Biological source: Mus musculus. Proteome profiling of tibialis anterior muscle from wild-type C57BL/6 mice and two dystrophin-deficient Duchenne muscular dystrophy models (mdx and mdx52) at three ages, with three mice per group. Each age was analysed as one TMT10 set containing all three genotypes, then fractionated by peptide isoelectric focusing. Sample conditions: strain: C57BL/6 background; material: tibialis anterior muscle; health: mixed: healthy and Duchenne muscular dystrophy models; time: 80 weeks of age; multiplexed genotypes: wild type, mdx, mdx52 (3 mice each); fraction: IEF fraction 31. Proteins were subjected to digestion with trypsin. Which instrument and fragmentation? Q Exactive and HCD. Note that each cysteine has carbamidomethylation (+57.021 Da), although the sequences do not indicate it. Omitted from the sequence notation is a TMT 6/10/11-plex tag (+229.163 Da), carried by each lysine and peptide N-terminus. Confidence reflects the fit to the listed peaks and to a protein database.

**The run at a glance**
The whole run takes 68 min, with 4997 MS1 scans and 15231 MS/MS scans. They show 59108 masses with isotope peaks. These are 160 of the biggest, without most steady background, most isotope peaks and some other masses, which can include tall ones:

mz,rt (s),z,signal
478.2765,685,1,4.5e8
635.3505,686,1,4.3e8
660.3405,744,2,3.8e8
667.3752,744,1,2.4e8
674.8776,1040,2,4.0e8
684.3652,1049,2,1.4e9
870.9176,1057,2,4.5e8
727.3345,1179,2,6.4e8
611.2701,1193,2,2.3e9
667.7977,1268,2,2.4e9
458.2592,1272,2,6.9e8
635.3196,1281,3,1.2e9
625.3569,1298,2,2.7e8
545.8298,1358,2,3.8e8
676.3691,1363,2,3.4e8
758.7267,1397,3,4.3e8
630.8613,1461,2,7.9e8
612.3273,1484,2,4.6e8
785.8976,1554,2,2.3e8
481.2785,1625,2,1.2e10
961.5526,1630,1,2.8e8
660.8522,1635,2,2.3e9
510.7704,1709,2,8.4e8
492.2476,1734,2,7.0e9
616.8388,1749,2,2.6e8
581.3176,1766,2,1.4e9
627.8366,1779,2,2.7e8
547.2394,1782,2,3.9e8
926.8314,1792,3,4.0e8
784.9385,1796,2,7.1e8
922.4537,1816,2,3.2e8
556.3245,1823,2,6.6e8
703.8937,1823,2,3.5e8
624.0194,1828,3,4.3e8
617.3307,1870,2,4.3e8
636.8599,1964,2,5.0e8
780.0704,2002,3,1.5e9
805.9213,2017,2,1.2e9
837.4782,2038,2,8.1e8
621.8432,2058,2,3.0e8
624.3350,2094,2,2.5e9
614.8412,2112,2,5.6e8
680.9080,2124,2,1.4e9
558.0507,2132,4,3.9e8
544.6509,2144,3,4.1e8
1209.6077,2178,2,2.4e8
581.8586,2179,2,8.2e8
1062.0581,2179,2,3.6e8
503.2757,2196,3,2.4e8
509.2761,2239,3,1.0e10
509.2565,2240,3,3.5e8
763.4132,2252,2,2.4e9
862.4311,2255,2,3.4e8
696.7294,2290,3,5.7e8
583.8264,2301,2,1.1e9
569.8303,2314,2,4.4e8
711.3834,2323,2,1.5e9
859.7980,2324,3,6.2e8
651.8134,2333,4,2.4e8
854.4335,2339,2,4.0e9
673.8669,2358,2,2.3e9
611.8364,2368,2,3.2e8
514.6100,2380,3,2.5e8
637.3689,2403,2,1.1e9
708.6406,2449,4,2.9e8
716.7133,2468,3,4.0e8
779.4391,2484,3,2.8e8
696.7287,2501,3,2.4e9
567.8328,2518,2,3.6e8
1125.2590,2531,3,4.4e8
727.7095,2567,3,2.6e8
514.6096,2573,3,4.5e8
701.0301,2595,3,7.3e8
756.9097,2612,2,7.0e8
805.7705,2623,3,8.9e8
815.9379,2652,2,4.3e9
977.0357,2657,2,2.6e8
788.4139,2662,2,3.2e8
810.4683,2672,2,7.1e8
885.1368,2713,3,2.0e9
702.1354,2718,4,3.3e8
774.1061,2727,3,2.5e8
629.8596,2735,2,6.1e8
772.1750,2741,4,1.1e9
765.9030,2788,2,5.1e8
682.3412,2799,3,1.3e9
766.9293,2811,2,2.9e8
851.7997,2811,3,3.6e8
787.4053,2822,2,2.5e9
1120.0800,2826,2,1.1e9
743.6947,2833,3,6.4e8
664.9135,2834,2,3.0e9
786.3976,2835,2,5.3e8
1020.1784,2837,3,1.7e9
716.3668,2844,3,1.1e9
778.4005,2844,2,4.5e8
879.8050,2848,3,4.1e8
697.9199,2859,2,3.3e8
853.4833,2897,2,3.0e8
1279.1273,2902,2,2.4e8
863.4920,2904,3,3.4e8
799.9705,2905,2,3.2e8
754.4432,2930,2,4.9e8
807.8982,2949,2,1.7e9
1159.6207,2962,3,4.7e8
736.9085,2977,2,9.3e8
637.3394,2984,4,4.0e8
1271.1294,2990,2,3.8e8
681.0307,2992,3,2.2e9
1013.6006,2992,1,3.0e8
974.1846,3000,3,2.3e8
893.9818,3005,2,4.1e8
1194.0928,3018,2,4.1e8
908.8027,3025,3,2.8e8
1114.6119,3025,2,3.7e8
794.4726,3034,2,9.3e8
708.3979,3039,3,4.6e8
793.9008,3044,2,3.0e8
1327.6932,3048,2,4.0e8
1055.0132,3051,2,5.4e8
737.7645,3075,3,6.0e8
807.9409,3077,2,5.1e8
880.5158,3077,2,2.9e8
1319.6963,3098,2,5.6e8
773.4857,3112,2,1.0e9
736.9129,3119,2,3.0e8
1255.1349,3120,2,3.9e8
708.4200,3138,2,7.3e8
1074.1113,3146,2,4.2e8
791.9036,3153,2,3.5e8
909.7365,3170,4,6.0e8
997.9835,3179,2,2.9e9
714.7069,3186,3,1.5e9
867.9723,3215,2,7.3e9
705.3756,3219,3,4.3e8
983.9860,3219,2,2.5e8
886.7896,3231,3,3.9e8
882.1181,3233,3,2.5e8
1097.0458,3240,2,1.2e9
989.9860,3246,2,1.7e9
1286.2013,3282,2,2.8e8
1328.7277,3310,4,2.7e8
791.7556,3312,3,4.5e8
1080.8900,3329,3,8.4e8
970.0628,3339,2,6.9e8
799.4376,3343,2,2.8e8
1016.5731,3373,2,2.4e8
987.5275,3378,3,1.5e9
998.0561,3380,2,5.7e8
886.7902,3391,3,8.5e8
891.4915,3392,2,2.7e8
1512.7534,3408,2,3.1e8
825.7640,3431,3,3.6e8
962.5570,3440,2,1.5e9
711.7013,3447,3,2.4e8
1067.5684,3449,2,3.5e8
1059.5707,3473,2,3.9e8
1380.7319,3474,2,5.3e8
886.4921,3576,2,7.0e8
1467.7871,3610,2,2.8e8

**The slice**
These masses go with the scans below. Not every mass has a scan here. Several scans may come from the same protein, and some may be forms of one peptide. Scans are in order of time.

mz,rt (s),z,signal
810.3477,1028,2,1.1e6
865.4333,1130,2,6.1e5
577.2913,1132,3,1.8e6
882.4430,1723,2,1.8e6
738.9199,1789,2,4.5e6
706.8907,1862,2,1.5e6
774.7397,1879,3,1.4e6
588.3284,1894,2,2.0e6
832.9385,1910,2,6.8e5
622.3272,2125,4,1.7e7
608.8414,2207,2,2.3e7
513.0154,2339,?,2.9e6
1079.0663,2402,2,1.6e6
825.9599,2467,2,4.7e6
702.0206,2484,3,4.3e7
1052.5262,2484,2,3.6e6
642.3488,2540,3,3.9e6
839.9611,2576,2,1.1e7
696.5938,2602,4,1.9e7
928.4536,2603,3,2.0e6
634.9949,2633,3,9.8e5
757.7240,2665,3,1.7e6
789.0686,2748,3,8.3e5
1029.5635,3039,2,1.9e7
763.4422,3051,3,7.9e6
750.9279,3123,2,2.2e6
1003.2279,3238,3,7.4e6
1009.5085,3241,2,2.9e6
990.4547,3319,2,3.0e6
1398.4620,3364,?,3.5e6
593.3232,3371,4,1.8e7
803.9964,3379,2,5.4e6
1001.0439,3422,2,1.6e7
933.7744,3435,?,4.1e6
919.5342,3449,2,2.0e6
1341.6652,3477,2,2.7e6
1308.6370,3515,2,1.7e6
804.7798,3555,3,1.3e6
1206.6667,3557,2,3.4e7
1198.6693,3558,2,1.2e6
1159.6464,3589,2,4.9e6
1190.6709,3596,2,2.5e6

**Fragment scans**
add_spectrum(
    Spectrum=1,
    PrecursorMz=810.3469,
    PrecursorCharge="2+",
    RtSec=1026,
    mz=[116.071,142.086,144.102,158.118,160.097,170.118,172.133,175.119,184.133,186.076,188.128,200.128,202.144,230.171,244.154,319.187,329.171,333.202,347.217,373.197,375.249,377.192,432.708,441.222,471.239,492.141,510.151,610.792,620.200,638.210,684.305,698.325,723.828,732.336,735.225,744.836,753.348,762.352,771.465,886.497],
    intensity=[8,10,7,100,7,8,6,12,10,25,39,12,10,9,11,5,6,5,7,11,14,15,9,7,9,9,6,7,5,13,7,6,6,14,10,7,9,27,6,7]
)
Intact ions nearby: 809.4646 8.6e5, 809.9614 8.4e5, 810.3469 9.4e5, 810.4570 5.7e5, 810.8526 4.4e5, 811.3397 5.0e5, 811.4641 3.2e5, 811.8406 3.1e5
ID: unassigned

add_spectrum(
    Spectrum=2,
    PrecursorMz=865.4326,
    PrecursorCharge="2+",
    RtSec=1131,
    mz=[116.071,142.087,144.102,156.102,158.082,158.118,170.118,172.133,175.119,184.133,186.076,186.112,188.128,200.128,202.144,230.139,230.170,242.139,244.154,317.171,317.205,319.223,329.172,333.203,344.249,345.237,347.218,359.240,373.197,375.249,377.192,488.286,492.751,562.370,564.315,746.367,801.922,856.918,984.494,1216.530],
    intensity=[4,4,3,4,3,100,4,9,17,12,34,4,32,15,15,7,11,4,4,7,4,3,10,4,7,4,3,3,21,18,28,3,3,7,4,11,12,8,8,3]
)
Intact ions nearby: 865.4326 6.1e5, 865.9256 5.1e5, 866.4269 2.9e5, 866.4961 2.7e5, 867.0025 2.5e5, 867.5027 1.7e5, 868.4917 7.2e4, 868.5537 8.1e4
ID: RQPEEDEEELAR, 90%
Protein: AP-3 complex subunit delta-1 (Ap3d1, O54774)
Peak labels: y(1) at 175.119, whole tag at 230.170, y(3) at 359.240, y(4) at 488.286, b(6)^2+ at 492.751, y(6) at 746.367, parent-NH3^2+ at 856.918, b(6) at 984.494, y(10) at 1216.530

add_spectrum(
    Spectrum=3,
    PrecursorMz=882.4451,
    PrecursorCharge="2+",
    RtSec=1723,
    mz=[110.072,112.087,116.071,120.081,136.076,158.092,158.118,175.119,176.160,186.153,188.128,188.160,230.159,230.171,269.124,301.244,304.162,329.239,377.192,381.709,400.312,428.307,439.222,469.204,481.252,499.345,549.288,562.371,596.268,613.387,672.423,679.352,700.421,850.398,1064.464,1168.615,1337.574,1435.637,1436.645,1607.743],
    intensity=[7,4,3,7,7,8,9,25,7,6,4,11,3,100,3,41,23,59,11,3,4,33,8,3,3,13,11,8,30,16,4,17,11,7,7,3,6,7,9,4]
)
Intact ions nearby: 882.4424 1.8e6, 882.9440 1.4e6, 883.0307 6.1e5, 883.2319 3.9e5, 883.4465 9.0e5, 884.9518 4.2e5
ID: VVANSPANADYQ(+0.98)ER, 98%
Protein: Isoform 2 of LIM domain-binding protein 3 (Ldb3, Q9JKS4-2) (or a close relative)
Peak labels: Imm-R-NH3 at 112.087, Imm-Y at 136.076, y(1)-NH3 at 158.092, y(1) at 175.119, whole tag at 230.171, a(1) at 301.244, y(2) at 304.162, b(1) at 329.239, a(2) at 400.312, b(2) at 428.307, internal-PANAD at 469.204, b(3) at 499.345, y(4) at 596.268, b(4) at 613.387, a(5) at 672.423, b(5) at 700.421, y(9) at 1064.464, b(10) at 1168.615, y(13) at 1435.637, y(13) M+1 at 1436.645

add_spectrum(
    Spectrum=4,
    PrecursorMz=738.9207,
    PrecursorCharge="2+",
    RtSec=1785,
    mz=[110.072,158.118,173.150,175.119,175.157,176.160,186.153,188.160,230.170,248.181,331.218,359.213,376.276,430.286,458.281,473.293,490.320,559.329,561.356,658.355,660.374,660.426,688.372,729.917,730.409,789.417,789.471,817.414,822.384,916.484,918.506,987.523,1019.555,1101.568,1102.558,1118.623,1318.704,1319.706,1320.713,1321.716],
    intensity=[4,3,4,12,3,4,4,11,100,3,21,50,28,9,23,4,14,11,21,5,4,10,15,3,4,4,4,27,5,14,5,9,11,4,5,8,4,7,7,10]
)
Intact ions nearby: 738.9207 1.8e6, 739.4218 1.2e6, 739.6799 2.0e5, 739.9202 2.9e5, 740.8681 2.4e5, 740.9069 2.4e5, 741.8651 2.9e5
ID: EVTEEVANK, 99%
Protein: Mitofusin-1 (Mfn1, Q811U4)
Peak labels: whole tag at 230.170, a(1) at 331.218, b(1) at 359.213, y(1) at 376.276, a(2) at 430.286, b(2) at 458.281, y(2)-NH3 at 473.293, y(2) at 490.320, b(3) at 559.329, y(3) at 561.356, a(4) at 660.374, y(4) at 660.426, b(4) at 688.372, parent-H2O^2+ at 729.917, parent-NH3^2+ at 730.409, a(5) at 789.417, y(5) at 789.471, b(5) at 817.414, b(6) at 916.484, y(6) at 918.506, b(7) at 987.523, y(7) at 1019.555, b(8) at 1101.568, y(8) at 1118.623

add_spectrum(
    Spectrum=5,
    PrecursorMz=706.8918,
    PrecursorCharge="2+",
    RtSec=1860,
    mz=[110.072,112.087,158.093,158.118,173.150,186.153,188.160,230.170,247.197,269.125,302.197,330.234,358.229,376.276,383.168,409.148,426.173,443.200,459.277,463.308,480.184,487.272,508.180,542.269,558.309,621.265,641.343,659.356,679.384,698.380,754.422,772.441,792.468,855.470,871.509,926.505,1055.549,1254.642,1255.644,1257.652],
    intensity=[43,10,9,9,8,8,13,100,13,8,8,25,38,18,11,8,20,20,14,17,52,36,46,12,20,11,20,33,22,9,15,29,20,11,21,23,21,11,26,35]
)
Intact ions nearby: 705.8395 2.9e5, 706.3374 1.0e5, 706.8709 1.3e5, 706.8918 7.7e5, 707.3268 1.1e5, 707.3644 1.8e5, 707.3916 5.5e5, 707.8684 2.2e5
ID: QEATLVVGGD(-18.01)GR, 85% / something unlisted, 15%
Protein: Phosphoglucomutase-1 (Pgm1, Q9D0F9)
Peak labels: Imm-R-NH3 at 112.087, y(1)-NH3 at 158.093, whole tag at 230.170, a(1) at 330.234, b(1) at 358.229, y(5)-NH3 at 426.173, y(5) at 443.200, a(2) at 459.277, b(2) at 487.272, y(6) at 542.269, b(3) at 558.309, y(7) at 641.343, b(4) at 659.356, parent-NH3^2+ at 698.380, y(8) at 754.422, b(5) at 772.441, y(9) at 855.470, b(6) at 871.509, y(10) at 926.505, y(11) at 1055.549

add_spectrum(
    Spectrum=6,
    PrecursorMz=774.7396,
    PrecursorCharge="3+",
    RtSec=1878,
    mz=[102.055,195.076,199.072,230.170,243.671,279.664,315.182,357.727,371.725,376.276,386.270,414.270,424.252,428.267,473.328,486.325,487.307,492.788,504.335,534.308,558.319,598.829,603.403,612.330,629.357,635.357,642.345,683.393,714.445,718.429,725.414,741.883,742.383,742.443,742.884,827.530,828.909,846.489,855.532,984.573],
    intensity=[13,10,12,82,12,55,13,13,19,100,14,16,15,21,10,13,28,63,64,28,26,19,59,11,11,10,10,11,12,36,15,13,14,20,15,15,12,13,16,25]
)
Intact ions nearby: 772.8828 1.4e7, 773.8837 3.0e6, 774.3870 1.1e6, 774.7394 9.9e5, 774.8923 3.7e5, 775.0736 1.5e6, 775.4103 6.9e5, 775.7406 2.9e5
ID: RGDALIEM(+15.99)ESEQDVQK, 99%
Protein: G-rich sequence factor 1 (Grsf1, Q8C5Q4)
Peak labels: Imm-E at 102.055, whole tag at 230.170, b(3)^2+ at 279.664, b(4)^2+ at 315.182, b(5)^2+ at 371.725, y(1) at 376.276, b(1) at 386.270, b(6)^2+ at 428.267, y(2)-H2O at 486.325, y(2)-NH3 at 487.307, b(7)^2+ at 492.788, y(2) at 504.335, b(3) at 558.319, y(3) at 603.403, b(4)-NH3 at 612.330, b(4) at 629.357, a(5) at 714.445, y(4) at 718.429, b(5)-NH3 at 725.414, b(5) at 742.443, a(6) at 827.530, y(5) at 846.489, b(6) at 855.532, b(7) at 984.573

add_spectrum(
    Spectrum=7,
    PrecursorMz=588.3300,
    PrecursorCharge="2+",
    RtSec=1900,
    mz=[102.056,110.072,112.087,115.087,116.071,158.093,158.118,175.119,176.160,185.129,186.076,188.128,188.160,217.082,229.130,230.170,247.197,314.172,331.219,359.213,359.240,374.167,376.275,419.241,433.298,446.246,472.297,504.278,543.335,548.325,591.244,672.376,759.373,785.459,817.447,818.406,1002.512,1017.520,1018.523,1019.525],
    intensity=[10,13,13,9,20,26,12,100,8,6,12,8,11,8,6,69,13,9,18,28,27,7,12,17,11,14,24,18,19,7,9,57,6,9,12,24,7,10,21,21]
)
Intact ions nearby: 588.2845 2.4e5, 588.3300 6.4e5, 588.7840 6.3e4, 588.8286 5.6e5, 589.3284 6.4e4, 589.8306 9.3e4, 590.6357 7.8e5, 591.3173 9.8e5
ID: ELAEISER, 98%
Protein: Solute carrier family 4 (anion exchanger), member 1, adaptor protein (Slc4a1ap, E9PX68)
Peak labels: Imm-E at 102.056, Imm-R-NH3 at 112.087, y(1)-NH3 at 158.093, y(1) at 175.119, internal-LA at 185.129, internal-SE at 217.082, whole tag at 230.170, internal-LAE at 314.172, a(1) at 331.219, b(1) at 359.213, y(3)-NH3 at 374.167, b(2) at 472.297, y(4) at 504.278, b(3) at 543.335, b(4) at 672.376, b(5) at 785.459, y(7) at 817.447

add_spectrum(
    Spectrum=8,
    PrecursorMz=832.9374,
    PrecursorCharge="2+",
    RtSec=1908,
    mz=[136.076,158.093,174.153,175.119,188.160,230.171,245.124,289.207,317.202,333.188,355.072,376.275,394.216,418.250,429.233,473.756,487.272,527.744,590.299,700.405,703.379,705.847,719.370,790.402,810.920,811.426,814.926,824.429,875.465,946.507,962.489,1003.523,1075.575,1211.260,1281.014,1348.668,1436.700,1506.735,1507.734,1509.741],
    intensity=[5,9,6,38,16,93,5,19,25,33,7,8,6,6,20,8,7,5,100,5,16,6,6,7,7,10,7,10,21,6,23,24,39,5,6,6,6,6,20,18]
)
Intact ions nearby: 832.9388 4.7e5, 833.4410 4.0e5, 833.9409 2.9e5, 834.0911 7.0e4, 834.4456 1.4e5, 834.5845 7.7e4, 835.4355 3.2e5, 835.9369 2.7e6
ID: STGDITAAGVTEASR, 99%
Protein: Tight junction protein 2 (Tjp2, Q9Z0U1)
Peak labels: y(1)-NH3 at 158.093, y(1) at 175.119, whole tag at 230.171, y(2)-NH3 at 245.124, a(1) at 289.207, b(1) at 317.202, y(3) at 333.188, b(2) at 418.250, b(4) at 590.299, b(5) at 703.379, y(7) at 719.370, y(8) at 790.402, parent-NH3^2+ at 824.429, b(7) at 875.465, b(8) at 946.507, y(10) at 962.489, b(9) at 1003.523, y(11) at 1075.575, y(14) at 1348.668

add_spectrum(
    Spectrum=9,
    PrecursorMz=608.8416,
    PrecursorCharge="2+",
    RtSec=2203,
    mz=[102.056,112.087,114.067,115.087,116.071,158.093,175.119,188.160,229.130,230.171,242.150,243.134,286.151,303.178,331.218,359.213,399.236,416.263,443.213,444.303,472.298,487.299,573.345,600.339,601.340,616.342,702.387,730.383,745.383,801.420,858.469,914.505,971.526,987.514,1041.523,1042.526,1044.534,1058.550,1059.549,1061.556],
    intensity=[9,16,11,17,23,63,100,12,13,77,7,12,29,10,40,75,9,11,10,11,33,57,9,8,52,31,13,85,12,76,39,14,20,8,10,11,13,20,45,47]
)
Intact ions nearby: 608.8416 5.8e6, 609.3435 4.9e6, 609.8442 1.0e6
ID: ELEEALGAR, 99%
Protein: Synemin (Synm, Q70IV5)
Peak labels: Imm-E at 102.056, Imm-R-NH3 at 112.087, y(1)-NH3 at 158.093, y(1) at 175.119, y(2)-NH3 at 229.130, whole tag at 230.171, internal-ALG at 242.150, internal-LE at 243.134, y(3)-NH3 at 286.151, y(3) at 303.178, a(1) at 331.218, b(1) at 359.213, y(4)-NH3 at 399.236, y(4) at 416.263, internal-LEEA at 443.213, a(2) at 444.303, b(2) at 472.298, y(5) at 487.299, a(3) at 573.345, b(3) at 601.340, y(6) at 616.342, a(4) at 702.387, b(4) at 730.383, y(7) at 745.383, b(5) at 801.420, y(8) at 858.469, b(6) at 914.505, b(7) at 971.526

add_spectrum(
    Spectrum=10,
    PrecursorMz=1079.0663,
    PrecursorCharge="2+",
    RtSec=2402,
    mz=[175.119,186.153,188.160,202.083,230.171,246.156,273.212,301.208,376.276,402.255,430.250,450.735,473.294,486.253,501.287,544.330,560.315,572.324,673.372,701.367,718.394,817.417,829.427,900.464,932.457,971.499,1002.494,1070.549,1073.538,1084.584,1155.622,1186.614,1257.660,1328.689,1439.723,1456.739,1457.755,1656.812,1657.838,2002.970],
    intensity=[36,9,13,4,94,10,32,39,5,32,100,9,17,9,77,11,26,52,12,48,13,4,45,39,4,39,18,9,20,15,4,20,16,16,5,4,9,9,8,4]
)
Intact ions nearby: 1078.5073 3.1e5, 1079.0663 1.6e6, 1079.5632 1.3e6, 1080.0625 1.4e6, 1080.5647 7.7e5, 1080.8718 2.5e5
ID: AEAAEQAALAANQESNIAR, 90%
Protein: Junctophilin-2 (Jph2, Q9ET78)
Peak labels: y(1) at 175.119, internal-SN at 202.083, whole tag at 230.171, y(2) at 246.156, a(1) at 273.212, b(1) at 301.208, a(2) at 402.255, b(2) at 430.250, a(3) at 473.294, b(3) at 501.287, a(4) at 544.330, y(5) at 560.315, b(4) at 572.324, a(5) at 673.372, b(5) at 701.367, y(7) at 817.417, b(6) at 829.427, b(7) at 900.464, b(8) at 971.499, y(9) at 1002.494, parent-NH3^2+ at 1070.549, y(10) at 1073.538, b(9) at 1084.584, b(10) at 1155.622, y(11) at 1186.614, y(12) at 1257.660, y(13) at 1328.689, y(14)-NH3 at 1439.723, y(14) at 1456.739

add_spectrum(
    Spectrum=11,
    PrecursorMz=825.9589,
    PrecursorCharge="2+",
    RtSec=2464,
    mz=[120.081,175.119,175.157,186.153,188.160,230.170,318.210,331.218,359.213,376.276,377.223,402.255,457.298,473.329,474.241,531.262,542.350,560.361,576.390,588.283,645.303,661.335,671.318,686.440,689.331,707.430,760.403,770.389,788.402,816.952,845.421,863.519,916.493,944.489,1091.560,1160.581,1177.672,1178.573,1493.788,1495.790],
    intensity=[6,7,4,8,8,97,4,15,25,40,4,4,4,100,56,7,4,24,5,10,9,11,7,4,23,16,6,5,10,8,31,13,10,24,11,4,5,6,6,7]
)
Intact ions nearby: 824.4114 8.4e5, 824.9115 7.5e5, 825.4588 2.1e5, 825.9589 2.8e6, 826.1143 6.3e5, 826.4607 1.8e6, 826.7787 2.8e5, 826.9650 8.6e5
ID: EDGGTVGVFSPK, 99%
Protein: Kinesin-like protein KIF1C (Kif1c, O35071)
Peak labels: Imm-F at 120.081, whole tag at 230.170, a(1) at 331.218, b(1) at 359.213, y(1) at 376.276, y(2) at 473.329, b(2) at 474.241, b(3) at 531.262, y(3)-H2O at 542.350, y(3) at 560.361, b(4) at 588.283, a(5) at 661.335, b(5)-H2O at 671.318, b(5) at 689.331, y(4) at 707.430, a(6) at 760.403, b(6)-H2O at 770.389, b(6) at 788.402, parent-H2O^2+ at 816.952, b(7) at 845.421, y(6) at 863.519, a(8) at 916.493, b(8) at 944.489, b(9) at 1091.560, b(10)-H2O at 1160.581, y(10) at 1177.672

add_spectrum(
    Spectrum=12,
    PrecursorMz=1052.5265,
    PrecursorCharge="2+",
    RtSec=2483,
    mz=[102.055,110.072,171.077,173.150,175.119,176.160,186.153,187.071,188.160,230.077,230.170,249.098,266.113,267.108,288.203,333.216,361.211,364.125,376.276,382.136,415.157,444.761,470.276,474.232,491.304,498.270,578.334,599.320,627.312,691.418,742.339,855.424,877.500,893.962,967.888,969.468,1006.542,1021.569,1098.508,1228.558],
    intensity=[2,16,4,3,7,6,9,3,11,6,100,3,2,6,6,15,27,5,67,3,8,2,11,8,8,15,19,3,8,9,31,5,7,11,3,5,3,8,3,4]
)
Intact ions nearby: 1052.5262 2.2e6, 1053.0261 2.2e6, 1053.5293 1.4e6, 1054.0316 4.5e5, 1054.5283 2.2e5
ID: MHEDINEEWISDK, 99%
Protein: NADH-ubiquinone oxidoreductase 75 kDa subunit, mitochondrial (Ndufs1, Q91VD9)
Peak labels: Imm-E at 102.055, Imm-H at 110.072, whole tag at 230.170, internal-HE-H2O at 249.098, internal-HE at 267.108, a(1) at 333.216, b(1) at 361.211, internal-HED-H2O at 364.125, y(1) at 376.276, internal-HED at 382.136, a(2) at 470.276, y(2) at 491.304, b(2) at 498.270, y(3) at 578.334, a(3) at 599.320, b(3) at 627.312, y(4) at 691.418, b(4) at 742.339, b(5) at 855.424, y(5) at 877.500, b(6) at 969.468, y(6) at 1006.542, b(7) at 1098.508

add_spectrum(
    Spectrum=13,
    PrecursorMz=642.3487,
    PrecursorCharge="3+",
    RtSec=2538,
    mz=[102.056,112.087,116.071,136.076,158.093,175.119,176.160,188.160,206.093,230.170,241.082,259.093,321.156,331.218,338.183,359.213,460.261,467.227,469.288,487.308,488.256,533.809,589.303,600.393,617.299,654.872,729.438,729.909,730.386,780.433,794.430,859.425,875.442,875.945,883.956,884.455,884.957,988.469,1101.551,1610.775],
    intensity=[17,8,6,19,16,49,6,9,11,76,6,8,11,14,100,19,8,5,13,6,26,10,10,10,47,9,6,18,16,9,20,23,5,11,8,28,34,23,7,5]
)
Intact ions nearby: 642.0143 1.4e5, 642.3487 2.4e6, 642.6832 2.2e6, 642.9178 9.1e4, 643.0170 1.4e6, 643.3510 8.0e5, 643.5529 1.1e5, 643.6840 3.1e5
ID: EEELEELKEYR, 99%
Protein: PSME3-interacting protein (Psme3ip1, Q91WE2)
Peak labels: Imm-E at 102.056, Imm-R-NH3 at 112.087, Imm-Y at 136.076, y(1)-NH3 at 158.093, y(1) at 175.119, whole tag at 230.170, internal-EE-H2O at 241.082, internal-EE at 259.093, y(2)-NH3 at 321.156, a(1) at 331.218, y(2) at 338.183, b(1) at 359.213, a(2) at 460.261, y(3) at 467.227, y(5)^2+ at 469.288, internal-KE at 487.308, b(2) at 488.256, y(6)^2+ at 533.809, a(3) at 589.303, internal-ELK at 600.393, b(3) at 617.299, y(8)^2+ at 654.872, internal-EELK at 729.438, b(8)^2+ at 729.909, b(4) at 730.386, b(9)^2+ at 794.430, b(5) at 859.425, b(6) at 988.469, b(7) at 1101.551

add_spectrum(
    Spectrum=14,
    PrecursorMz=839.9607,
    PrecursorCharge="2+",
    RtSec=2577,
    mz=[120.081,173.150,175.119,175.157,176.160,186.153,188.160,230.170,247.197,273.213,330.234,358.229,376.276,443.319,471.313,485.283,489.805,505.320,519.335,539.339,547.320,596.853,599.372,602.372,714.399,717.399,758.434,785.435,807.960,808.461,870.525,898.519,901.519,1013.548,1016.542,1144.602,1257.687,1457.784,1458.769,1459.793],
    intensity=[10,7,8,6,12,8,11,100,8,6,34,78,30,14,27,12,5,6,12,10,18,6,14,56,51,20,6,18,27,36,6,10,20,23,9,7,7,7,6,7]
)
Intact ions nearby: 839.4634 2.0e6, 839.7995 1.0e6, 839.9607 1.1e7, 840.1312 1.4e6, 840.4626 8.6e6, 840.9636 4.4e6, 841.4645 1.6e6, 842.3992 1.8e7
ID: QIQDAIDM(+15.99)E(+14.02)K, 90%
Protein: ATP synthase peripheral stalk subunit b, mitochondrial (Atp5pb, Q9CQQ7)
Peak labels: whole tag at 230.170, a(1) at 330.234, b(1) at 358.229, y(1) at 376.276, a(2) at 443.319, b(2) at 471.313, y(2) at 519.335, b(3) at 599.372, y(3)-CH4SO at 602.372, b(4) at 714.399, y(4)-CH4SO at 717.399, b(5) at 785.435, parent-CH4SO^2+ at 807.960, parent-CH4SO^2+ M+1 at 808.461, a(6) at 870.525, b(6) at 898.519, y(6)-CH4SO at 901.519, b(7) at 1013.548, y(7)-CH4SO at 1016.542, y(8)-CH4SO at 1144.602, y(9)-CH4SO at 1257.687

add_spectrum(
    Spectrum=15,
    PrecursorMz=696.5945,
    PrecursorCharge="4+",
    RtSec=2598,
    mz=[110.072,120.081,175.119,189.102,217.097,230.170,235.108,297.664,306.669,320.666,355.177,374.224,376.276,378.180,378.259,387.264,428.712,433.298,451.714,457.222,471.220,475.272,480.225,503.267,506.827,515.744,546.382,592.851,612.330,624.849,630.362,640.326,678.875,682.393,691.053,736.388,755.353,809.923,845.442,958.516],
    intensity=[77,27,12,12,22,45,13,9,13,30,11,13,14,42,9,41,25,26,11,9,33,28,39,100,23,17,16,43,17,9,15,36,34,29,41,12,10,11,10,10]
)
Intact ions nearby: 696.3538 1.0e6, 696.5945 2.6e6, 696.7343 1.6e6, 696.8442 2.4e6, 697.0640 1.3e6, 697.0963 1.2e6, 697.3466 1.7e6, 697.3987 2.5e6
ID: SGEHDFGAAFDGDGDRNM(+15.99)ILGK, 99%
Protein: Phosphoglucomutase-1 (Pgm1, Q9D0F9)
Peak labels: Imm-H at 110.072, Imm-F at 120.081, whole tag at 230.170, b(4)^2+ at 320.666, b(2) at 374.224, y(1) at 376.276, b(5)^2+ at 378.180, y(2) at 433.298, b(6)^2+ at 451.714, b(7)-H2O^2+ at 471.220, a(3) at 475.272, b(7)^2+ at 480.225, b(3) at 503.267, b(8)^2+ at 515.744, y(3) at 546.382, y(9)-CH4SO^2+ at 592.851, a(4) at 612.330, y(9)^2+ at 624.849, b(4) at 640.326, b(5) at 755.353

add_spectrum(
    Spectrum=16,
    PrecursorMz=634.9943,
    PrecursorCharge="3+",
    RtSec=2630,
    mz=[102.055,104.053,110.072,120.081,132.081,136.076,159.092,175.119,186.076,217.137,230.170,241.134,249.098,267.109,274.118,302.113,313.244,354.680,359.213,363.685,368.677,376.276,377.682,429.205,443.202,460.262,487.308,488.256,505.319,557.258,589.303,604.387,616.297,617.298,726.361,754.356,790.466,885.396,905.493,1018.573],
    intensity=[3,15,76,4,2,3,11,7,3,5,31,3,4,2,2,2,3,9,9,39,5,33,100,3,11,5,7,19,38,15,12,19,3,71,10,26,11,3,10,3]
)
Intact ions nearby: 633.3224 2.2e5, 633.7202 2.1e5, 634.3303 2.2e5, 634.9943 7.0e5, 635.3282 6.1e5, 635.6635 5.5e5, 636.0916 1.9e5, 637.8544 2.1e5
ID: EEEHMIDWVEK, 99%
Protein: ATP synthase peripheral stalk subunit b, mitochondrial (Atp5pb, Q9CQQ7)
Peak labels: Imm-E at 102.055, Imm-M at 104.053, Imm-H at 110.072, Imm-W at 159.092, whole tag at 230.170, internal-EH-H2O at 249.098, internal-EH at 267.109, internal-DW-CO at 274.118, internal-DW at 302.113, b(1) at 359.213, b(4)-H2O^2+ at 368.677, y(1) at 376.276, b(4)^2+ at 377.682, b(5)^2+ at 443.202, a(2) at 460.262, y(2)-H2O at 487.308, b(2) at 488.256, y(2) at 505.319, b(7)^2+ at 557.258, a(3) at 589.303, y(3) at 604.387, b(3) at 617.298, a(4) at 726.361, b(4) at 754.356, y(4) at 790.466, b(5) at 885.396, y(5) at 905.493, y(6) at 1018.573

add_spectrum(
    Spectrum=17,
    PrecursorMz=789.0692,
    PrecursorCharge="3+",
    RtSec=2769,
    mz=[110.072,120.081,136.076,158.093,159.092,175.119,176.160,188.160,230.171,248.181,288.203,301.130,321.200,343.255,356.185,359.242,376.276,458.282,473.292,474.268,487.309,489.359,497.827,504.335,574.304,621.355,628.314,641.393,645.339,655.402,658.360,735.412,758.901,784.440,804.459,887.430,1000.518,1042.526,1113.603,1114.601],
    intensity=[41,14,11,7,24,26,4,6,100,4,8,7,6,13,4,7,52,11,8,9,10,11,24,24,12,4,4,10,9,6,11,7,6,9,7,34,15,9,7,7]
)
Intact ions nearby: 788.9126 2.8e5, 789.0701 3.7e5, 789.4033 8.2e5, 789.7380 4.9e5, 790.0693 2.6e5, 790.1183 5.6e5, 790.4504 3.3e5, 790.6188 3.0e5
ID: IAEN(+0.98)NDLLWM(+15.99)DYHQK, 80% / IAEN(+0.98)NDLLW(+15.99)MDYHQK, 15%
The site of the modification is ambiguous.
Protein: Myc box-dependent-interacting protein 1 (Bin1, O08539)
Peak labels (best match): Imm-H at 110.072, Imm-Y at 136.076, Imm-W at 159.092, whole tag at 230.171, internal-YH at 301.130, y(3)^2+ at 321.200, b(1) at 343.255, y(1) at 376.276, y(2)-NH3 at 487.309, y(2) at 504.335, y(3) at 641.393, b(4) at 658.360, y(4) at 804.459, b(6) at 887.430, b(7) at 1000.518, b(8) at 1113.603, b(8) M+1 at 1114.601

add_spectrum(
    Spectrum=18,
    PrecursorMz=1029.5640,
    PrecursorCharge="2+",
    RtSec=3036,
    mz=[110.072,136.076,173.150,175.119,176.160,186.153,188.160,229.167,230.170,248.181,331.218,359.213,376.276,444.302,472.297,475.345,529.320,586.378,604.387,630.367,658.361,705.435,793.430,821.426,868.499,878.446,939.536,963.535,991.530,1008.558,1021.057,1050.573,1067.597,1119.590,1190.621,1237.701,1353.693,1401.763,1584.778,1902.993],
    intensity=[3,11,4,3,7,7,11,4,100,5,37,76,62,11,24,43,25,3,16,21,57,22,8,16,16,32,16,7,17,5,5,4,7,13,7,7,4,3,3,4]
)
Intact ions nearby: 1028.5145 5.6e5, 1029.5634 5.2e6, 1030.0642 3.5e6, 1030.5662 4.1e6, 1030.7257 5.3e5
ID: ELGEYGLQAYTEVK, 99%
Protein: Aldehyde dehydrogenase, mitochondrial (Aldh2, P47738)
Peak labels: Imm-Y at 136.076, whole tag at 230.170, a(1) at 331.218, b(1) at 359.213, y(1) at 376.276, a(2) at 444.302, b(2) at 472.297, y(2) at 475.345, b(3) at 529.320, y(3)-H2O at 586.378, y(3) at 604.387, a(4) at 630.367, b(4) at 658.361, y(4) at 705.435, a(5) at 793.430, b(5) at 821.426, y(5) at 868.499, b(6) at 878.446, y(6) at 939.536, a(7) at 963.535, b(7) at 991.530, parent-NH3^2+ at 1021.057, y(7)-NH3 at 1050.573, y(7) at 1067.597, b(8) at 1119.590, b(9) at 1190.621, y(9) at 1237.701, b(10) at 1353.693

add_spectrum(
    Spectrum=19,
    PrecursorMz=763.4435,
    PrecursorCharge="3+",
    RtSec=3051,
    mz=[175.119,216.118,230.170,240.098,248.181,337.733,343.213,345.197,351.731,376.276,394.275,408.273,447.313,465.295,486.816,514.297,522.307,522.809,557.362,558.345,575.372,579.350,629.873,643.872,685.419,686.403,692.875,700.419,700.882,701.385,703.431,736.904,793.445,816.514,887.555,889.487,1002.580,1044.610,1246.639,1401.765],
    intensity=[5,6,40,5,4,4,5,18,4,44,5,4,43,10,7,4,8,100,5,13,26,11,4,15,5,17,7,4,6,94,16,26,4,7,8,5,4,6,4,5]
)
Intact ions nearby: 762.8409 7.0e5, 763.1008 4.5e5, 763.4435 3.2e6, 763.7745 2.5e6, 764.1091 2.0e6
ID: N(+0.98)KLNDLEDALQQAK, 99%
Protein: Keratin, type II cytoskeletal 1 (KRT1, P04264, Homo sapiens) (or a close relative), a common contaminant
Peak labels: whole tag at 230.170, b(1) at 345.197, b(2)^2+ at 351.731, y(1) at 376.276, b(3)^2+ at 408.273, y(2) at 447.313, b(4)^2+ at 465.295, b(5)-NH3^2+ at 514.297, b(5)^2+ at 522.809, y(3)-H2O at 557.362, y(3)-NH3 at 558.345, y(3) at 575.372, b(6)^2+ at 579.350, b(7)^2+ at 643.872, y(4)-H2O at 685.419, y(4)-NH3 at 686.403, b(8)-NH3^2+ at 692.875, internal-KLND at 700.419, b(8)^2+ at 701.385, y(4) at 703.431, b(9)^2+ at 736.904, b(10)^2+ at 793.445, y(5) at 816.514, y(6) at 887.555, y(7) at 1002.580, b(5) at 1044.610, b(8) at 1401.765

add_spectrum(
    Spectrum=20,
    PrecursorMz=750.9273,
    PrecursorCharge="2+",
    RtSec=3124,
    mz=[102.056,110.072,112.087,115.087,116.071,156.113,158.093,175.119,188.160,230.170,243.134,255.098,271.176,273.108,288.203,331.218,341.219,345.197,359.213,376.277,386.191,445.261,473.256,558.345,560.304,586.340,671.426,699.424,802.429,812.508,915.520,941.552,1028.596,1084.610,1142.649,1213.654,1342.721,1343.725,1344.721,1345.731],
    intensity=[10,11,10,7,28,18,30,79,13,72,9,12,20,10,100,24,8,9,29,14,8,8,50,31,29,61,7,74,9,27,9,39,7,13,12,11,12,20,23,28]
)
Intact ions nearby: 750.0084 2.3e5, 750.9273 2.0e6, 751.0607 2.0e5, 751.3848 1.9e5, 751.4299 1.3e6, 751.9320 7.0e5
ID: ENLLLEE(+14.02)ELR, 85% / ENLLLEEE(+14.02)LR, 5%
The site of the modification is ambiguous.
Protein: Synemin (Synm, Q70IV5)
Peak labels (best match): Imm-E at 102.056, Imm-R-NH3 at 112.087, y(1)-NH3 at 158.093, y(1) at 175.119, whole tag at 230.170, internal-LE at 243.134, internal-EE(+14.02)-H2O at 255.098, y(2)-NH3 at 271.176, internal-EE(+14.02) at 273.108, y(2) at 288.203, a(1) at 331.218, internal-NLL at 341.219, b(1) at 359.213, internal-LEE(+14.02) at 386.191, a(2) at 445.261, b(2) at 473.256, a(3) at 558.345, y(4) at 560.304, b(3) at 586.340, a(4) at 671.426, b(4) at 699.424, y(6) at 802.429, b(5) at 812.508, y(7) at 915.520, b(6) at 941.552, y(8) at 1028.596, b(7) at 1084.610, y(9) at 1142.649, b(8) at 1213.654

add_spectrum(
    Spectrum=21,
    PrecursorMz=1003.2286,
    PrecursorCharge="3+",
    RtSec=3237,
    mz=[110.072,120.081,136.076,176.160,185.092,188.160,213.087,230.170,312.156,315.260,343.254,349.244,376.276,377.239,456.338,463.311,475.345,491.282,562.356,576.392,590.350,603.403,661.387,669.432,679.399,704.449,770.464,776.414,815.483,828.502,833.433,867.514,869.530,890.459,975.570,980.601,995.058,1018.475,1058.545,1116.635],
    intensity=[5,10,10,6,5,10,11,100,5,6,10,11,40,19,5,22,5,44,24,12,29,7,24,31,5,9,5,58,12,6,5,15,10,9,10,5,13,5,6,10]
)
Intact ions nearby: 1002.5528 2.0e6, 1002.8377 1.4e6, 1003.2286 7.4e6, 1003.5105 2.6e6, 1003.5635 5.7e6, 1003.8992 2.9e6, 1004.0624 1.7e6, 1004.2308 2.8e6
ID: FNVAN(+0.98)GGPAPDVVSDKIYQISK, 99%
Protein: Phosphoglucomutase-like protein 5 (Pgm5, Q8BZF8)
Peak labels: Imm-F at 120.081, Imm-Y at 136.076, internal-PD-CO at 185.092, internal-PD at 213.087, whole tag at 230.170, internal-PDV at 312.156, a(1) at 349.244, y(1) at 376.276, b(1) at 377.239, y(2) at 463.311, b(2) at 491.282, a(3) at 562.356, y(3) at 576.392, b(3) at 590.350, b(4) at 661.387, y(7)^2+ at 669.432, y(4) at 704.449, y(9)^2+ at 770.464, b(5) at 776.414, b(6) at 833.433, y(5) at 867.514, y(11)^2+ at 869.530, b(7) at 890.459, y(13)^2+ at 975.570, y(6) at 980.601, b(9) at 1058.545, y(17)^2+ at 1116.635

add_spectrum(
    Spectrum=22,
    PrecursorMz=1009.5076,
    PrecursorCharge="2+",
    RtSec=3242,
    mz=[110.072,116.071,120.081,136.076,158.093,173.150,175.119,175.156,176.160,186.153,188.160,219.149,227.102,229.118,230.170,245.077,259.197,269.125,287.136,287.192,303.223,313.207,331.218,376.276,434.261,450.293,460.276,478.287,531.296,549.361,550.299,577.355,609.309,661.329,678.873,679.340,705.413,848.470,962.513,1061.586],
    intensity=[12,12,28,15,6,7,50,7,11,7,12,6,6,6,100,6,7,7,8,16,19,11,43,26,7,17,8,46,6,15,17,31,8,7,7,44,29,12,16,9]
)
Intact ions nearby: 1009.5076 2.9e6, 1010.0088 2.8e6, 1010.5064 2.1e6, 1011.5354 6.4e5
ID: TFVQE(+14.02)NVYDEFVER, 90%
Protein: Aldehyde dehydrogenase, mitochondrial (Aldh2, P47738)
Peak labels: Imm-F at 120.081, Imm-Y at 136.076, y(1)-NH3 at 158.093, y(1) at 175.119, internal-VE at 229.118, whole tag at 230.170, internal-DE at 245.077, y(2)-NH3 at 287.136, a(1) at 303.223, b(1) at 331.218, a(2) at 450.293, b(2)-H2O at 460.276, b(2) at 478.287, a(3) at 549.361, y(4) at 550.299, b(3) at 577.355, y(5)-H2O at 661.329, y(5) at 679.340, b(4) at 705.413, b(5) at 848.470, b(6) at 962.513, b(7) at 1061.586

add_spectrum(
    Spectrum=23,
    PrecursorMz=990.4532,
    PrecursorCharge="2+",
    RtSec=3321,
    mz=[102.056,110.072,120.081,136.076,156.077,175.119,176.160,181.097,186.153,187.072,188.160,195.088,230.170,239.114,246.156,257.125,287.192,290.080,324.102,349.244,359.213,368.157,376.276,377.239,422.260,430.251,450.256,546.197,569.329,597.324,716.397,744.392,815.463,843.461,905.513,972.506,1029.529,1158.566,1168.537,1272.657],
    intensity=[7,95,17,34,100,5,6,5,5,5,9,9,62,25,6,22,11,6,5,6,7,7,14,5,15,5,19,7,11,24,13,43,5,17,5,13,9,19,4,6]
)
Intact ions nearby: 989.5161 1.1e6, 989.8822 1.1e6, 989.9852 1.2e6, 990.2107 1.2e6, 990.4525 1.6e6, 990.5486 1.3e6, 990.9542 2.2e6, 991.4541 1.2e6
ID: GYFFVEGELYCETH, 99%
Protein: PDZ and LIM domain protein 3 (Pdlim3, O70209)
Peak labels: Imm-E at 102.056, Imm-H at 110.072, Imm-F at 120.081, Imm-Y at 136.076, y(1) at 156.077, internal-EG at 187.072, whole tag at 230.170, y(2)-H2O at 239.114, y(2) at 257.125, b(1) at 287.192, internal-CE at 290.080, internal-YC at 324.102, y(3)-H2O at 368.157, a(2) at 422.260, b(2) at 450.256, y(4) at 546.197, a(3) at 569.329, b(3) at 597.324, a(4) at 716.397, b(4) at 744.392, a(5) at 815.463, b(5) at 843.461, b(6) at 972.506, b(7) at 1029.529, b(8) at 1158.566

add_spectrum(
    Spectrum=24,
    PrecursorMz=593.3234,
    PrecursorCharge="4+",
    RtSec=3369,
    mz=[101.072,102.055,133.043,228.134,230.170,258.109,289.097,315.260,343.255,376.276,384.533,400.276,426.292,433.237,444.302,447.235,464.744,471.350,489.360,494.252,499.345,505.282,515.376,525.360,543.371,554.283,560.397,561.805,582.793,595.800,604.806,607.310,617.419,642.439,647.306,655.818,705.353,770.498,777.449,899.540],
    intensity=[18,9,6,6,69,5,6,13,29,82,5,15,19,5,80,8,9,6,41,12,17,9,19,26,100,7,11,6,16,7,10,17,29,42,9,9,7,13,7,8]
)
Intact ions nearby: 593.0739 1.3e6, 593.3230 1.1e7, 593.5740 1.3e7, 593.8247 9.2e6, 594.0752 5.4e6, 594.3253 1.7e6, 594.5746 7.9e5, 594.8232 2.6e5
ID: ITVVQEVDTVEICGALK and a calcium ion in place of two protons (+37.947 Da), position not fixed by the fragments, 90%
Protein: Glycerol-3-phosphate dehydrogenase [NAD(+)], cytoplasmic (Gpd1, P13707)
Peak labels: Imm-Q at 101.072, Imm-E at 102.055, Imm-C(cam) at 133.043, internal-VQ at 228.134, whole tag at 230.170, internal-QE at 258.109, internal-CGA at 289.097, a(1) at 315.260, b(1) at 343.255, y(1) at 376.276, b(2)-H2O at 426.292, b(2) at 444.302, y(2)-H2O at 471.350, y(2) at 489.360, a(3) at 515.376, b(3)-H2O at 525.360, b(3) at 543.371, y(3) at 560.397, y(4) at 617.419, b(4) at 642.439, b(5) at 770.498, y(5) at 777.449, b(6) at 899.540

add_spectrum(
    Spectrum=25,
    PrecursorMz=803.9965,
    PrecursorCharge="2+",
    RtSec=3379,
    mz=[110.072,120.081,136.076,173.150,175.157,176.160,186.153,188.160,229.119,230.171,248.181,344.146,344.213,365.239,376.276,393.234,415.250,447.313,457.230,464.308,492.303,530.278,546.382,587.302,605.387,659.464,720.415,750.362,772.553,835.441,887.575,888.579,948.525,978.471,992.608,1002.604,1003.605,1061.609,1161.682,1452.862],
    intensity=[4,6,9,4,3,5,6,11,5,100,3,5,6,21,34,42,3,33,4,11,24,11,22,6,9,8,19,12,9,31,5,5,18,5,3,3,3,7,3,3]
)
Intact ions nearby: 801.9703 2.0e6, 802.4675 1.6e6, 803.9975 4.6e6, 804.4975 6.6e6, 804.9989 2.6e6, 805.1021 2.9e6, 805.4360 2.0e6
ID: YVLDDLIVAK, 99%
Protein: Exocyst complex component 3 (Exoc3, Q6KAR6)
Peak labels: Imm-Y at 136.076, internal-LD at 229.119, whole tag at 230.171, internal-LDD at 344.146, a(1) at 365.239, y(1) at 376.276, b(1) at 393.234, y(2) at 447.313, internal-LDDL at 457.230, a(2) at 464.308, b(2) at 492.303, y(3) at 546.382, b(3) at 605.387, y(4) at 659.464, b(4) at 720.415, y(5) at 772.553, b(5) at 835.441, y(6) at 887.575, y(6) M+1 at 888.579, b(6) at 948.525, y(7) at 1002.604, y(7) M+1 at 1003.605, b(7) at 1061.609

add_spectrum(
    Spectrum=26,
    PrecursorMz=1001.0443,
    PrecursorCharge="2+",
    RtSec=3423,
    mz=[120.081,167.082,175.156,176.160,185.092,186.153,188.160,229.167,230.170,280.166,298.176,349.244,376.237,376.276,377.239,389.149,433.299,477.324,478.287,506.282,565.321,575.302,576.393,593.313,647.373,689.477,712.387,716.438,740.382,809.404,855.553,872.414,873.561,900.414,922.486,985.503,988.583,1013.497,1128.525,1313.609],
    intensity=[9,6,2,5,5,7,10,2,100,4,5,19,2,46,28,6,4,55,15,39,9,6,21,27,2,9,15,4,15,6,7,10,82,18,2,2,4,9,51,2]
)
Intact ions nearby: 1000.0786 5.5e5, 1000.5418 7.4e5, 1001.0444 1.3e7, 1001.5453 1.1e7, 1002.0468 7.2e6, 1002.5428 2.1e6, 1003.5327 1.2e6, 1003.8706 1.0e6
ID: FESFCLDPSLVTK, 99%
Protein: Signal recognition particle subunit SRP68 (Srp68, Q8BMA6)
Peak labels: Imm-F at 120.081, internal-PS-H2O at 167.082, internal-PS at 185.092, whole tag at 230.170, internal-PSL-H2O at 280.166, internal-PSL at 298.176, a(1) at 349.244, y(1) at 376.276, b(1) at 377.239, internal-CLD at 389.149, y(2) at 477.324, a(2) at 478.287, b(2) at 506.282, a(3) at 565.321, b(3)-H2O at 575.302, y(3) at 576.393, b(3) at 593.313, y(4) at 689.477, a(4) at 712.387, b(4) at 740.382, y(6)-H2O at 855.553, a(5) at 872.414, y(6) at 873.561, b(5) at 900.414, a(6) at 985.503, y(7) at 988.583, b(6) at 1013.497, b(7) at 1128.525

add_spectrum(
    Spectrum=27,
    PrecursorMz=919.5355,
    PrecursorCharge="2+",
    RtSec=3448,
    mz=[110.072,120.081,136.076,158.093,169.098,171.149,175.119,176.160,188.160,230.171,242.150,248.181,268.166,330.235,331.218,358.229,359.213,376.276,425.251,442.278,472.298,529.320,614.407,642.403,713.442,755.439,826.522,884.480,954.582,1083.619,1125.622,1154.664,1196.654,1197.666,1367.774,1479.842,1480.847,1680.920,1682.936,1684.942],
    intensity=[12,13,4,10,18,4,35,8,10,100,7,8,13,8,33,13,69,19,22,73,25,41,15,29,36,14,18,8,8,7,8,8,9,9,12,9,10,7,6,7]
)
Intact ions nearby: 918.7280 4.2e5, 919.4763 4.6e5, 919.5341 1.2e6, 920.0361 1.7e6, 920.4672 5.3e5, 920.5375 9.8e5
ID: ELGLALQEALEPAVR, 99%
Protein: Exosome complex component MTR3 (Exosc6, Q8BTW3)
Peak labels: y(1)-NH3 at 158.093, internal-PA at 169.098, y(1) at 175.119, whole tag at 230.171, internal-LQ at 242.150, internal-PAV at 268.166, a(1) at 331.218, b(1) at 359.213, y(4)-NH3 at 425.251, y(4) at 442.278, b(2) at 472.298, b(3) at 529.320, a(4) at 614.407, b(4) at 642.403, b(5) at 713.442, y(7) at 755.439, b(6) at 826.522, y(8) at 884.480, b(7) at 954.582, b(8) at 1083.619, y(10) at 1125.622, b(9) at 1154.664, y(11) at 1196.654, y(11) M+1 at 1197.666, y(14) at 1479.842, y(14) M+1 at 1480.847

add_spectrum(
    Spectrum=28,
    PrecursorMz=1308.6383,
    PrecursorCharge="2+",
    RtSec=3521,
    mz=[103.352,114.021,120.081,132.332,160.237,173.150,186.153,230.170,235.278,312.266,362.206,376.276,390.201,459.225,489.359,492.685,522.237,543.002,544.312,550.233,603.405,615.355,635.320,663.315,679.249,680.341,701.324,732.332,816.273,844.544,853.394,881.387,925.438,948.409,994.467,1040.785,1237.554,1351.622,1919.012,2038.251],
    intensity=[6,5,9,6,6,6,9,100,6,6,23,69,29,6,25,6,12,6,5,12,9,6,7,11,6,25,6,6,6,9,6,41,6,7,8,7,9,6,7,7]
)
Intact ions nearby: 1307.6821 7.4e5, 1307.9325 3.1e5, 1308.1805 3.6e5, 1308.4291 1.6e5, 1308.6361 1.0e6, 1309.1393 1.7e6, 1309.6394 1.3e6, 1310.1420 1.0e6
ID: CCLW(+31.99)IQDLCM(+15.99)DLQNLK, 90%
Protein: Adenylosuccinate lyase (Adsl, P54822)
Peak labels: whole tag at 230.170, a(1) at 362.206, y(1) at 376.276, b(1) at 390.201, y(2) at 489.359, a(2) at 522.237, b(2) at 550.233, y(3) at 603.405, a(3) at 635.320, b(3) at 663.315, y(5) at 844.544, a(4) at 853.394, b(4) at 881.387, b(5) at 994.467, b(7) at 1237.554

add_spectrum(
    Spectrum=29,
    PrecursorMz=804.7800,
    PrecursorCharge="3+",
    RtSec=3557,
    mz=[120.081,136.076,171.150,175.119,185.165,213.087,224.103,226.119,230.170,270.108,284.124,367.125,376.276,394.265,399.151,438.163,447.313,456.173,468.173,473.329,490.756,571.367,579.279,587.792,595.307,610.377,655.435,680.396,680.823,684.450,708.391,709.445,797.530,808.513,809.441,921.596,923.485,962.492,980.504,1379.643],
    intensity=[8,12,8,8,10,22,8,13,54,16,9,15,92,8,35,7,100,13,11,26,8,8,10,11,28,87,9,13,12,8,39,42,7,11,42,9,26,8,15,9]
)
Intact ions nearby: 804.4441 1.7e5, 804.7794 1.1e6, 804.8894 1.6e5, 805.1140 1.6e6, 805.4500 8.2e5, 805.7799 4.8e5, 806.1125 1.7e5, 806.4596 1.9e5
ID: FW(+31.99)ITNGPDADILVVYAK, 90%
Protein: Isovaleryl-CoA dehydrogenase, mitochondrial (Ivd, Q9JHI5)
Peak labels: Imm-F at 120.081, Imm-Y at 136.076, internal-PD at 213.087, whole tag at 230.170, internal-GPD at 270.108, internal-PDA at 284.124, y(1) at 376.276, internal-PDAD at 399.151, y(2) at 447.313, b(2) at 595.307, y(3) at 610.377, a(3) at 680.396, b(3) at 708.391, y(4) at 709.445, y(5) at 808.513, b(4) at 809.441, y(6) at 921.596, b(5) at 923.485, b(6)-H2O at 962.492, b(6) at 980.504

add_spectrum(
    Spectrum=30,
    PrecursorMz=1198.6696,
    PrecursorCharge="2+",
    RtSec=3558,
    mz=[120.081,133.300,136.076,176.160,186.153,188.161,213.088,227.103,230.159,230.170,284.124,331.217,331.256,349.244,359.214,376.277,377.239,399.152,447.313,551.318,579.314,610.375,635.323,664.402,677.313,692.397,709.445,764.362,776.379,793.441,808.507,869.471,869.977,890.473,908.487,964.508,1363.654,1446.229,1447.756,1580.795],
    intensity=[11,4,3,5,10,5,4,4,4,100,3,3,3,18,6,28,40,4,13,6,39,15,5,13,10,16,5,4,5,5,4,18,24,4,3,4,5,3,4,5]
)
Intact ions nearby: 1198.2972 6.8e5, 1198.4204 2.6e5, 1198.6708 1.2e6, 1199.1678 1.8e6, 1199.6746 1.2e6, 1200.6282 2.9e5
Against scan 29, this peptide measures about 15.99 Da lighter. Shared peaks include scan 29's y(1), y(2), y(3), y(4) and y(5). Shifted by that mass: that scan's b(2) to 579.314, b(3) to 692.397, b(4) to 793.441, b(6) to 964.508.
ID: FW(+15.99)ITNGPDADILVVYAK, 90%
Protein: Isovaleryl-CoA dehydrogenase, mitochondrial (Ivd, Q9JHI5)
Peak labels: Imm-F at 120.081, Imm-Y at 136.076, internal-PD at 213.088, whole tag at 230.170, internal-PDA at 284.124, a(1) at 349.244, y(1) at 376.277, b(1) at 377.239, internal-PDAD at 399.152, y(2) at 447.313, a(2) at 551.318, b(2) at 579.314, y(3) at 610.375, a(3) at 664.402, b(3) at 692.397, y(4) at 709.445, b(4) at 793.441, y(5) at 808.507, b(6) at 964.508

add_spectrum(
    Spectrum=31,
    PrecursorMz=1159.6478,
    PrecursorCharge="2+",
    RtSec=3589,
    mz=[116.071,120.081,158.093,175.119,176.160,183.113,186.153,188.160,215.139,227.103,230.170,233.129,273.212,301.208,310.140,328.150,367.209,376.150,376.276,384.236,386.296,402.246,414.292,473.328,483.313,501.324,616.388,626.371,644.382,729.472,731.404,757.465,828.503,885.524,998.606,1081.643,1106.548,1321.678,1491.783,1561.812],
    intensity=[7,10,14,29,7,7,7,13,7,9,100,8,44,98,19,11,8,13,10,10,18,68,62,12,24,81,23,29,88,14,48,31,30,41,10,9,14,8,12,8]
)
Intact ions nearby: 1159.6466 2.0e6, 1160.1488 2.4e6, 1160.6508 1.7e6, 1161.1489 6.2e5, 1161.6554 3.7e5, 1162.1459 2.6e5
ID: ALSE(+14.02)IAGITLPYDTLDQVR, 90%
Protein: NADH-ubiquinone oxidoreductase 75 kDa subunit, mitochondrial (Ndufs1, Q91VD9)
Peak labels: y(1)-NH3 at 158.093, y(1) at 175.119, internal-IT at 215.139, whole tag at 230.170, a(1) at 273.212, b(1) at 301.208, internal-PYD at 376.150, y(3)-H2O at 384.236, a(2) at 386.296, y(3) at 402.246, b(2) at 414.292, a(3) at 473.328, b(3)-H2O at 483.313, b(3) at 501.324, a(4) at 616.388, b(4)-H2O at 626.371, b(4) at 644.382, a(5) at 729.472, y(6) at 731.404, b(5) at 757.465, b(6) at 828.503, b(7) at 885.524, b(8) at 998.606, b(9)-H2O at 1081.643, y(9) at 1106.548, y(14) at 1561.812

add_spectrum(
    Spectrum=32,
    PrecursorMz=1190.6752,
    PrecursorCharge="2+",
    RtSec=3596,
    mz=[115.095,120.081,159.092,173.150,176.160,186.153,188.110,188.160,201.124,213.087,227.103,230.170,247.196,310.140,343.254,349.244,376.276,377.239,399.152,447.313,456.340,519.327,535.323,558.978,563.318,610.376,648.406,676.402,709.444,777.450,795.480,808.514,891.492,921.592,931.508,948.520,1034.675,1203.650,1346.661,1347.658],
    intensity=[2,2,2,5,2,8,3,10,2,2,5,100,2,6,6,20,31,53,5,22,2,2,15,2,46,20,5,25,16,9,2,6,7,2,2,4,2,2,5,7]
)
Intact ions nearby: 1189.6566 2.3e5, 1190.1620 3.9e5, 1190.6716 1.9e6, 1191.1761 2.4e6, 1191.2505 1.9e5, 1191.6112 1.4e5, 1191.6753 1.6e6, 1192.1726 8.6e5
Relative to scan 30, the neutral mass is about 15.99 Da lighter. Recurring here: scan 30's b(1), y(1), y(2), y(3), y(4) and y(5). Shifted by that mass: scan 30's b(2) to 563.318, b(3) to 676.402, b(4) to 777.450, b(6) to 948.520.
ID: FWITNGPDADILVVYAK, 99%
Protein: Isovaleryl-CoA dehydrogenase, mitochondrial (Ivd, Q9JHI5)
Peak labels: Imm-F at 120.081, Imm-W at 159.092, internal-PD at 213.087, whole tag at 230.170, a(1) at 349.244, y(1) at 376.276, b(1) at 377.239, internal-PDAD at 399.152, y(2) at 447.313, a(2) at 535.323, b(2) at 563.318, y(3) at 610.376, a(3) at 648.406, b(3) at 676.402, y(4) at 709.444, b(4) at 777.450, y(5) at 808.514, b(5) at 891.492, y(6) at 921.592, b(6) at 948.520, y(7) at 1034.675, b(10) at 1346.661, b(10) M+1 at 1347.658

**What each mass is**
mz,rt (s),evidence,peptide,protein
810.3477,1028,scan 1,unknown,-
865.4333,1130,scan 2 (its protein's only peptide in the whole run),RQPEEDEEELAR,Ap3d1 (rests on one peptide)
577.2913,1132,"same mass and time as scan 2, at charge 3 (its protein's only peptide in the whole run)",RQPEEDEEELAR,Ap3d1 (rests on one peptide)
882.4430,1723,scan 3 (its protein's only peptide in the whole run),VVANSPANADYQ(+0.98)ER,Ldb3 (or a close relative) (rests on one peptide)
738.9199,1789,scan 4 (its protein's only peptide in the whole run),EVTEEVANK,Mfn1 (rests on one peptide)
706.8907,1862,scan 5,QEATLVVGGD(-18.01)GR,Pgm1
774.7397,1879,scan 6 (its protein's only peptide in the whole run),RGDALIEM(+15.99)ESEQDVQK,Grsf1 (rests on one peptide)
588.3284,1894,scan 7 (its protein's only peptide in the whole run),ELAEISER,Slc4a1ap (rests on one peptide)
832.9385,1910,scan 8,STGDITAAGVTEASR,Tjp2
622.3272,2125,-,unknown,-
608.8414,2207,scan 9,ELEEALGAR,Synm
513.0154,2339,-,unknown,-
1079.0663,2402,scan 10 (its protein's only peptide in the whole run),AEAAEQAALAANQESNIAR,Jph2 (rests on one peptide)
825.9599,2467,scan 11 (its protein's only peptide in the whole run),EDGGTVGVFSPK,Kif1c (rests on one peptide)
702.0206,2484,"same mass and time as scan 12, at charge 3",MHEDINEEWISDK,Ndufs1
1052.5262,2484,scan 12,MHEDINEEWISDK,Ndufs1
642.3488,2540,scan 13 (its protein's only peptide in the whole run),EEELEELKEYR,Psme3ip1 (rests on one peptide)
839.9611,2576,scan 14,QIQDAIDM(+15.99)E(+14.02)K,Atp5pb
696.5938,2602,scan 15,SGEHDFGAAFDGDGDRNM(+15.99)ILGK,Pgm1
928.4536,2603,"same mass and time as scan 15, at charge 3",SGEHDFGAAFDGDGDRNM(+15.99)ILGK,Pgm1
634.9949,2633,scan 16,EEEHMIDWVEK,Atp5pb
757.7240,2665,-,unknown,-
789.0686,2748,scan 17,IAEN(+0.98)NDLLWM(+15.99)DYHQK (site uncertain),Bin1
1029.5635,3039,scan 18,ELGEYGLQAYTEVK,Aldh2
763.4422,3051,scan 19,N(+0.98)KLNDLEDALQQAK,"KRT1 of Homo sapiens (or a close relative), a contaminant"
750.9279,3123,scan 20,ENLLLEE(+14.02)ELR (site uncertain),Synm
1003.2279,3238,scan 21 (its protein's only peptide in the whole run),FNVAN(+0.98)GGPAPDVVSDKIYQISK,Pgm5 (rests on one peptide)
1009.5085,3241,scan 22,TFVQE(+14.02)NVYDEFVER,Aldh2
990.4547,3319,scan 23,GYFFVEGELYCETH,Pdlim3
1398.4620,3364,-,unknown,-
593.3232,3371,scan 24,"ITVVQEVDTVEICGALK, carrying a calcium ion in place of two protons (+37.947 Da) at an undetermined site",Gpd1
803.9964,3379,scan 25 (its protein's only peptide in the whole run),YVLDDLIVAK,Exoc3 (rests on one peptide)
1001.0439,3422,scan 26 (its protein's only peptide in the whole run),FESFCLDPSLVTK,Srp68 (rests on one peptide)
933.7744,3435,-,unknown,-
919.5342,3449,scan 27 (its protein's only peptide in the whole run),ELGLALQEALEPAVR,Exosc6 (rests on one peptide)
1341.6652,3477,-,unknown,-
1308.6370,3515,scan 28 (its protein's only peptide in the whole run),CCLW(+31.99)IQDLCM(+15.99)DLQNLK,Adsl (rests on one peptide)
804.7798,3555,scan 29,FW(+31.99)ITNGPDADILVVYAK,Ivd
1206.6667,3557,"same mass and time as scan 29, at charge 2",FW(+31.99)ITNGPDADILVVYAK,Ivd
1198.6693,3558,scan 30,FW(+15.99)ITNGPDADILVVYAK,Ivd
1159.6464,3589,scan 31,ALSE(+14.02)IAGITLPYDTLDQVR,Ndufs1
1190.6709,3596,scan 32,FWITNGPDADILVVYAK,Ivd

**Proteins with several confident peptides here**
- Scans 5 and 15: 2 peptides of Phosphoglucomutase-1 (Pgm1, Q9D0F9). These scans cover residues 53-64 and 278-299 of its 562 residues.
- Scans 9 and 20: 2 peptides of Synemin (Synm, Q70IV5). These scans cover residues 35-44 and 119-127 of its 1561 residues.
- Scans 12 and 31: 2 peptides of NADH-ubiquinone oxidoreductase 75 kDa subunit, mitochondrial (Ndufs1, Q91VD9). These scans cover residues 277-289 and 625-643 of its 727 residues.
- Scans 14 and 16: 2 peptides of ATP synthase peripheral stalk subunit b, mitochondrial (Atp5pb, Q9CQQ7). These scans cover residues 145-154 and 211-221 of its 256 residues.
- Scans 18 and 22: 2 peptides of Aldehyde dehydrogenase, mitochondrial (Aldh2, P47738). These scans cover residues 327-340 and 495-508 of its 519 residues.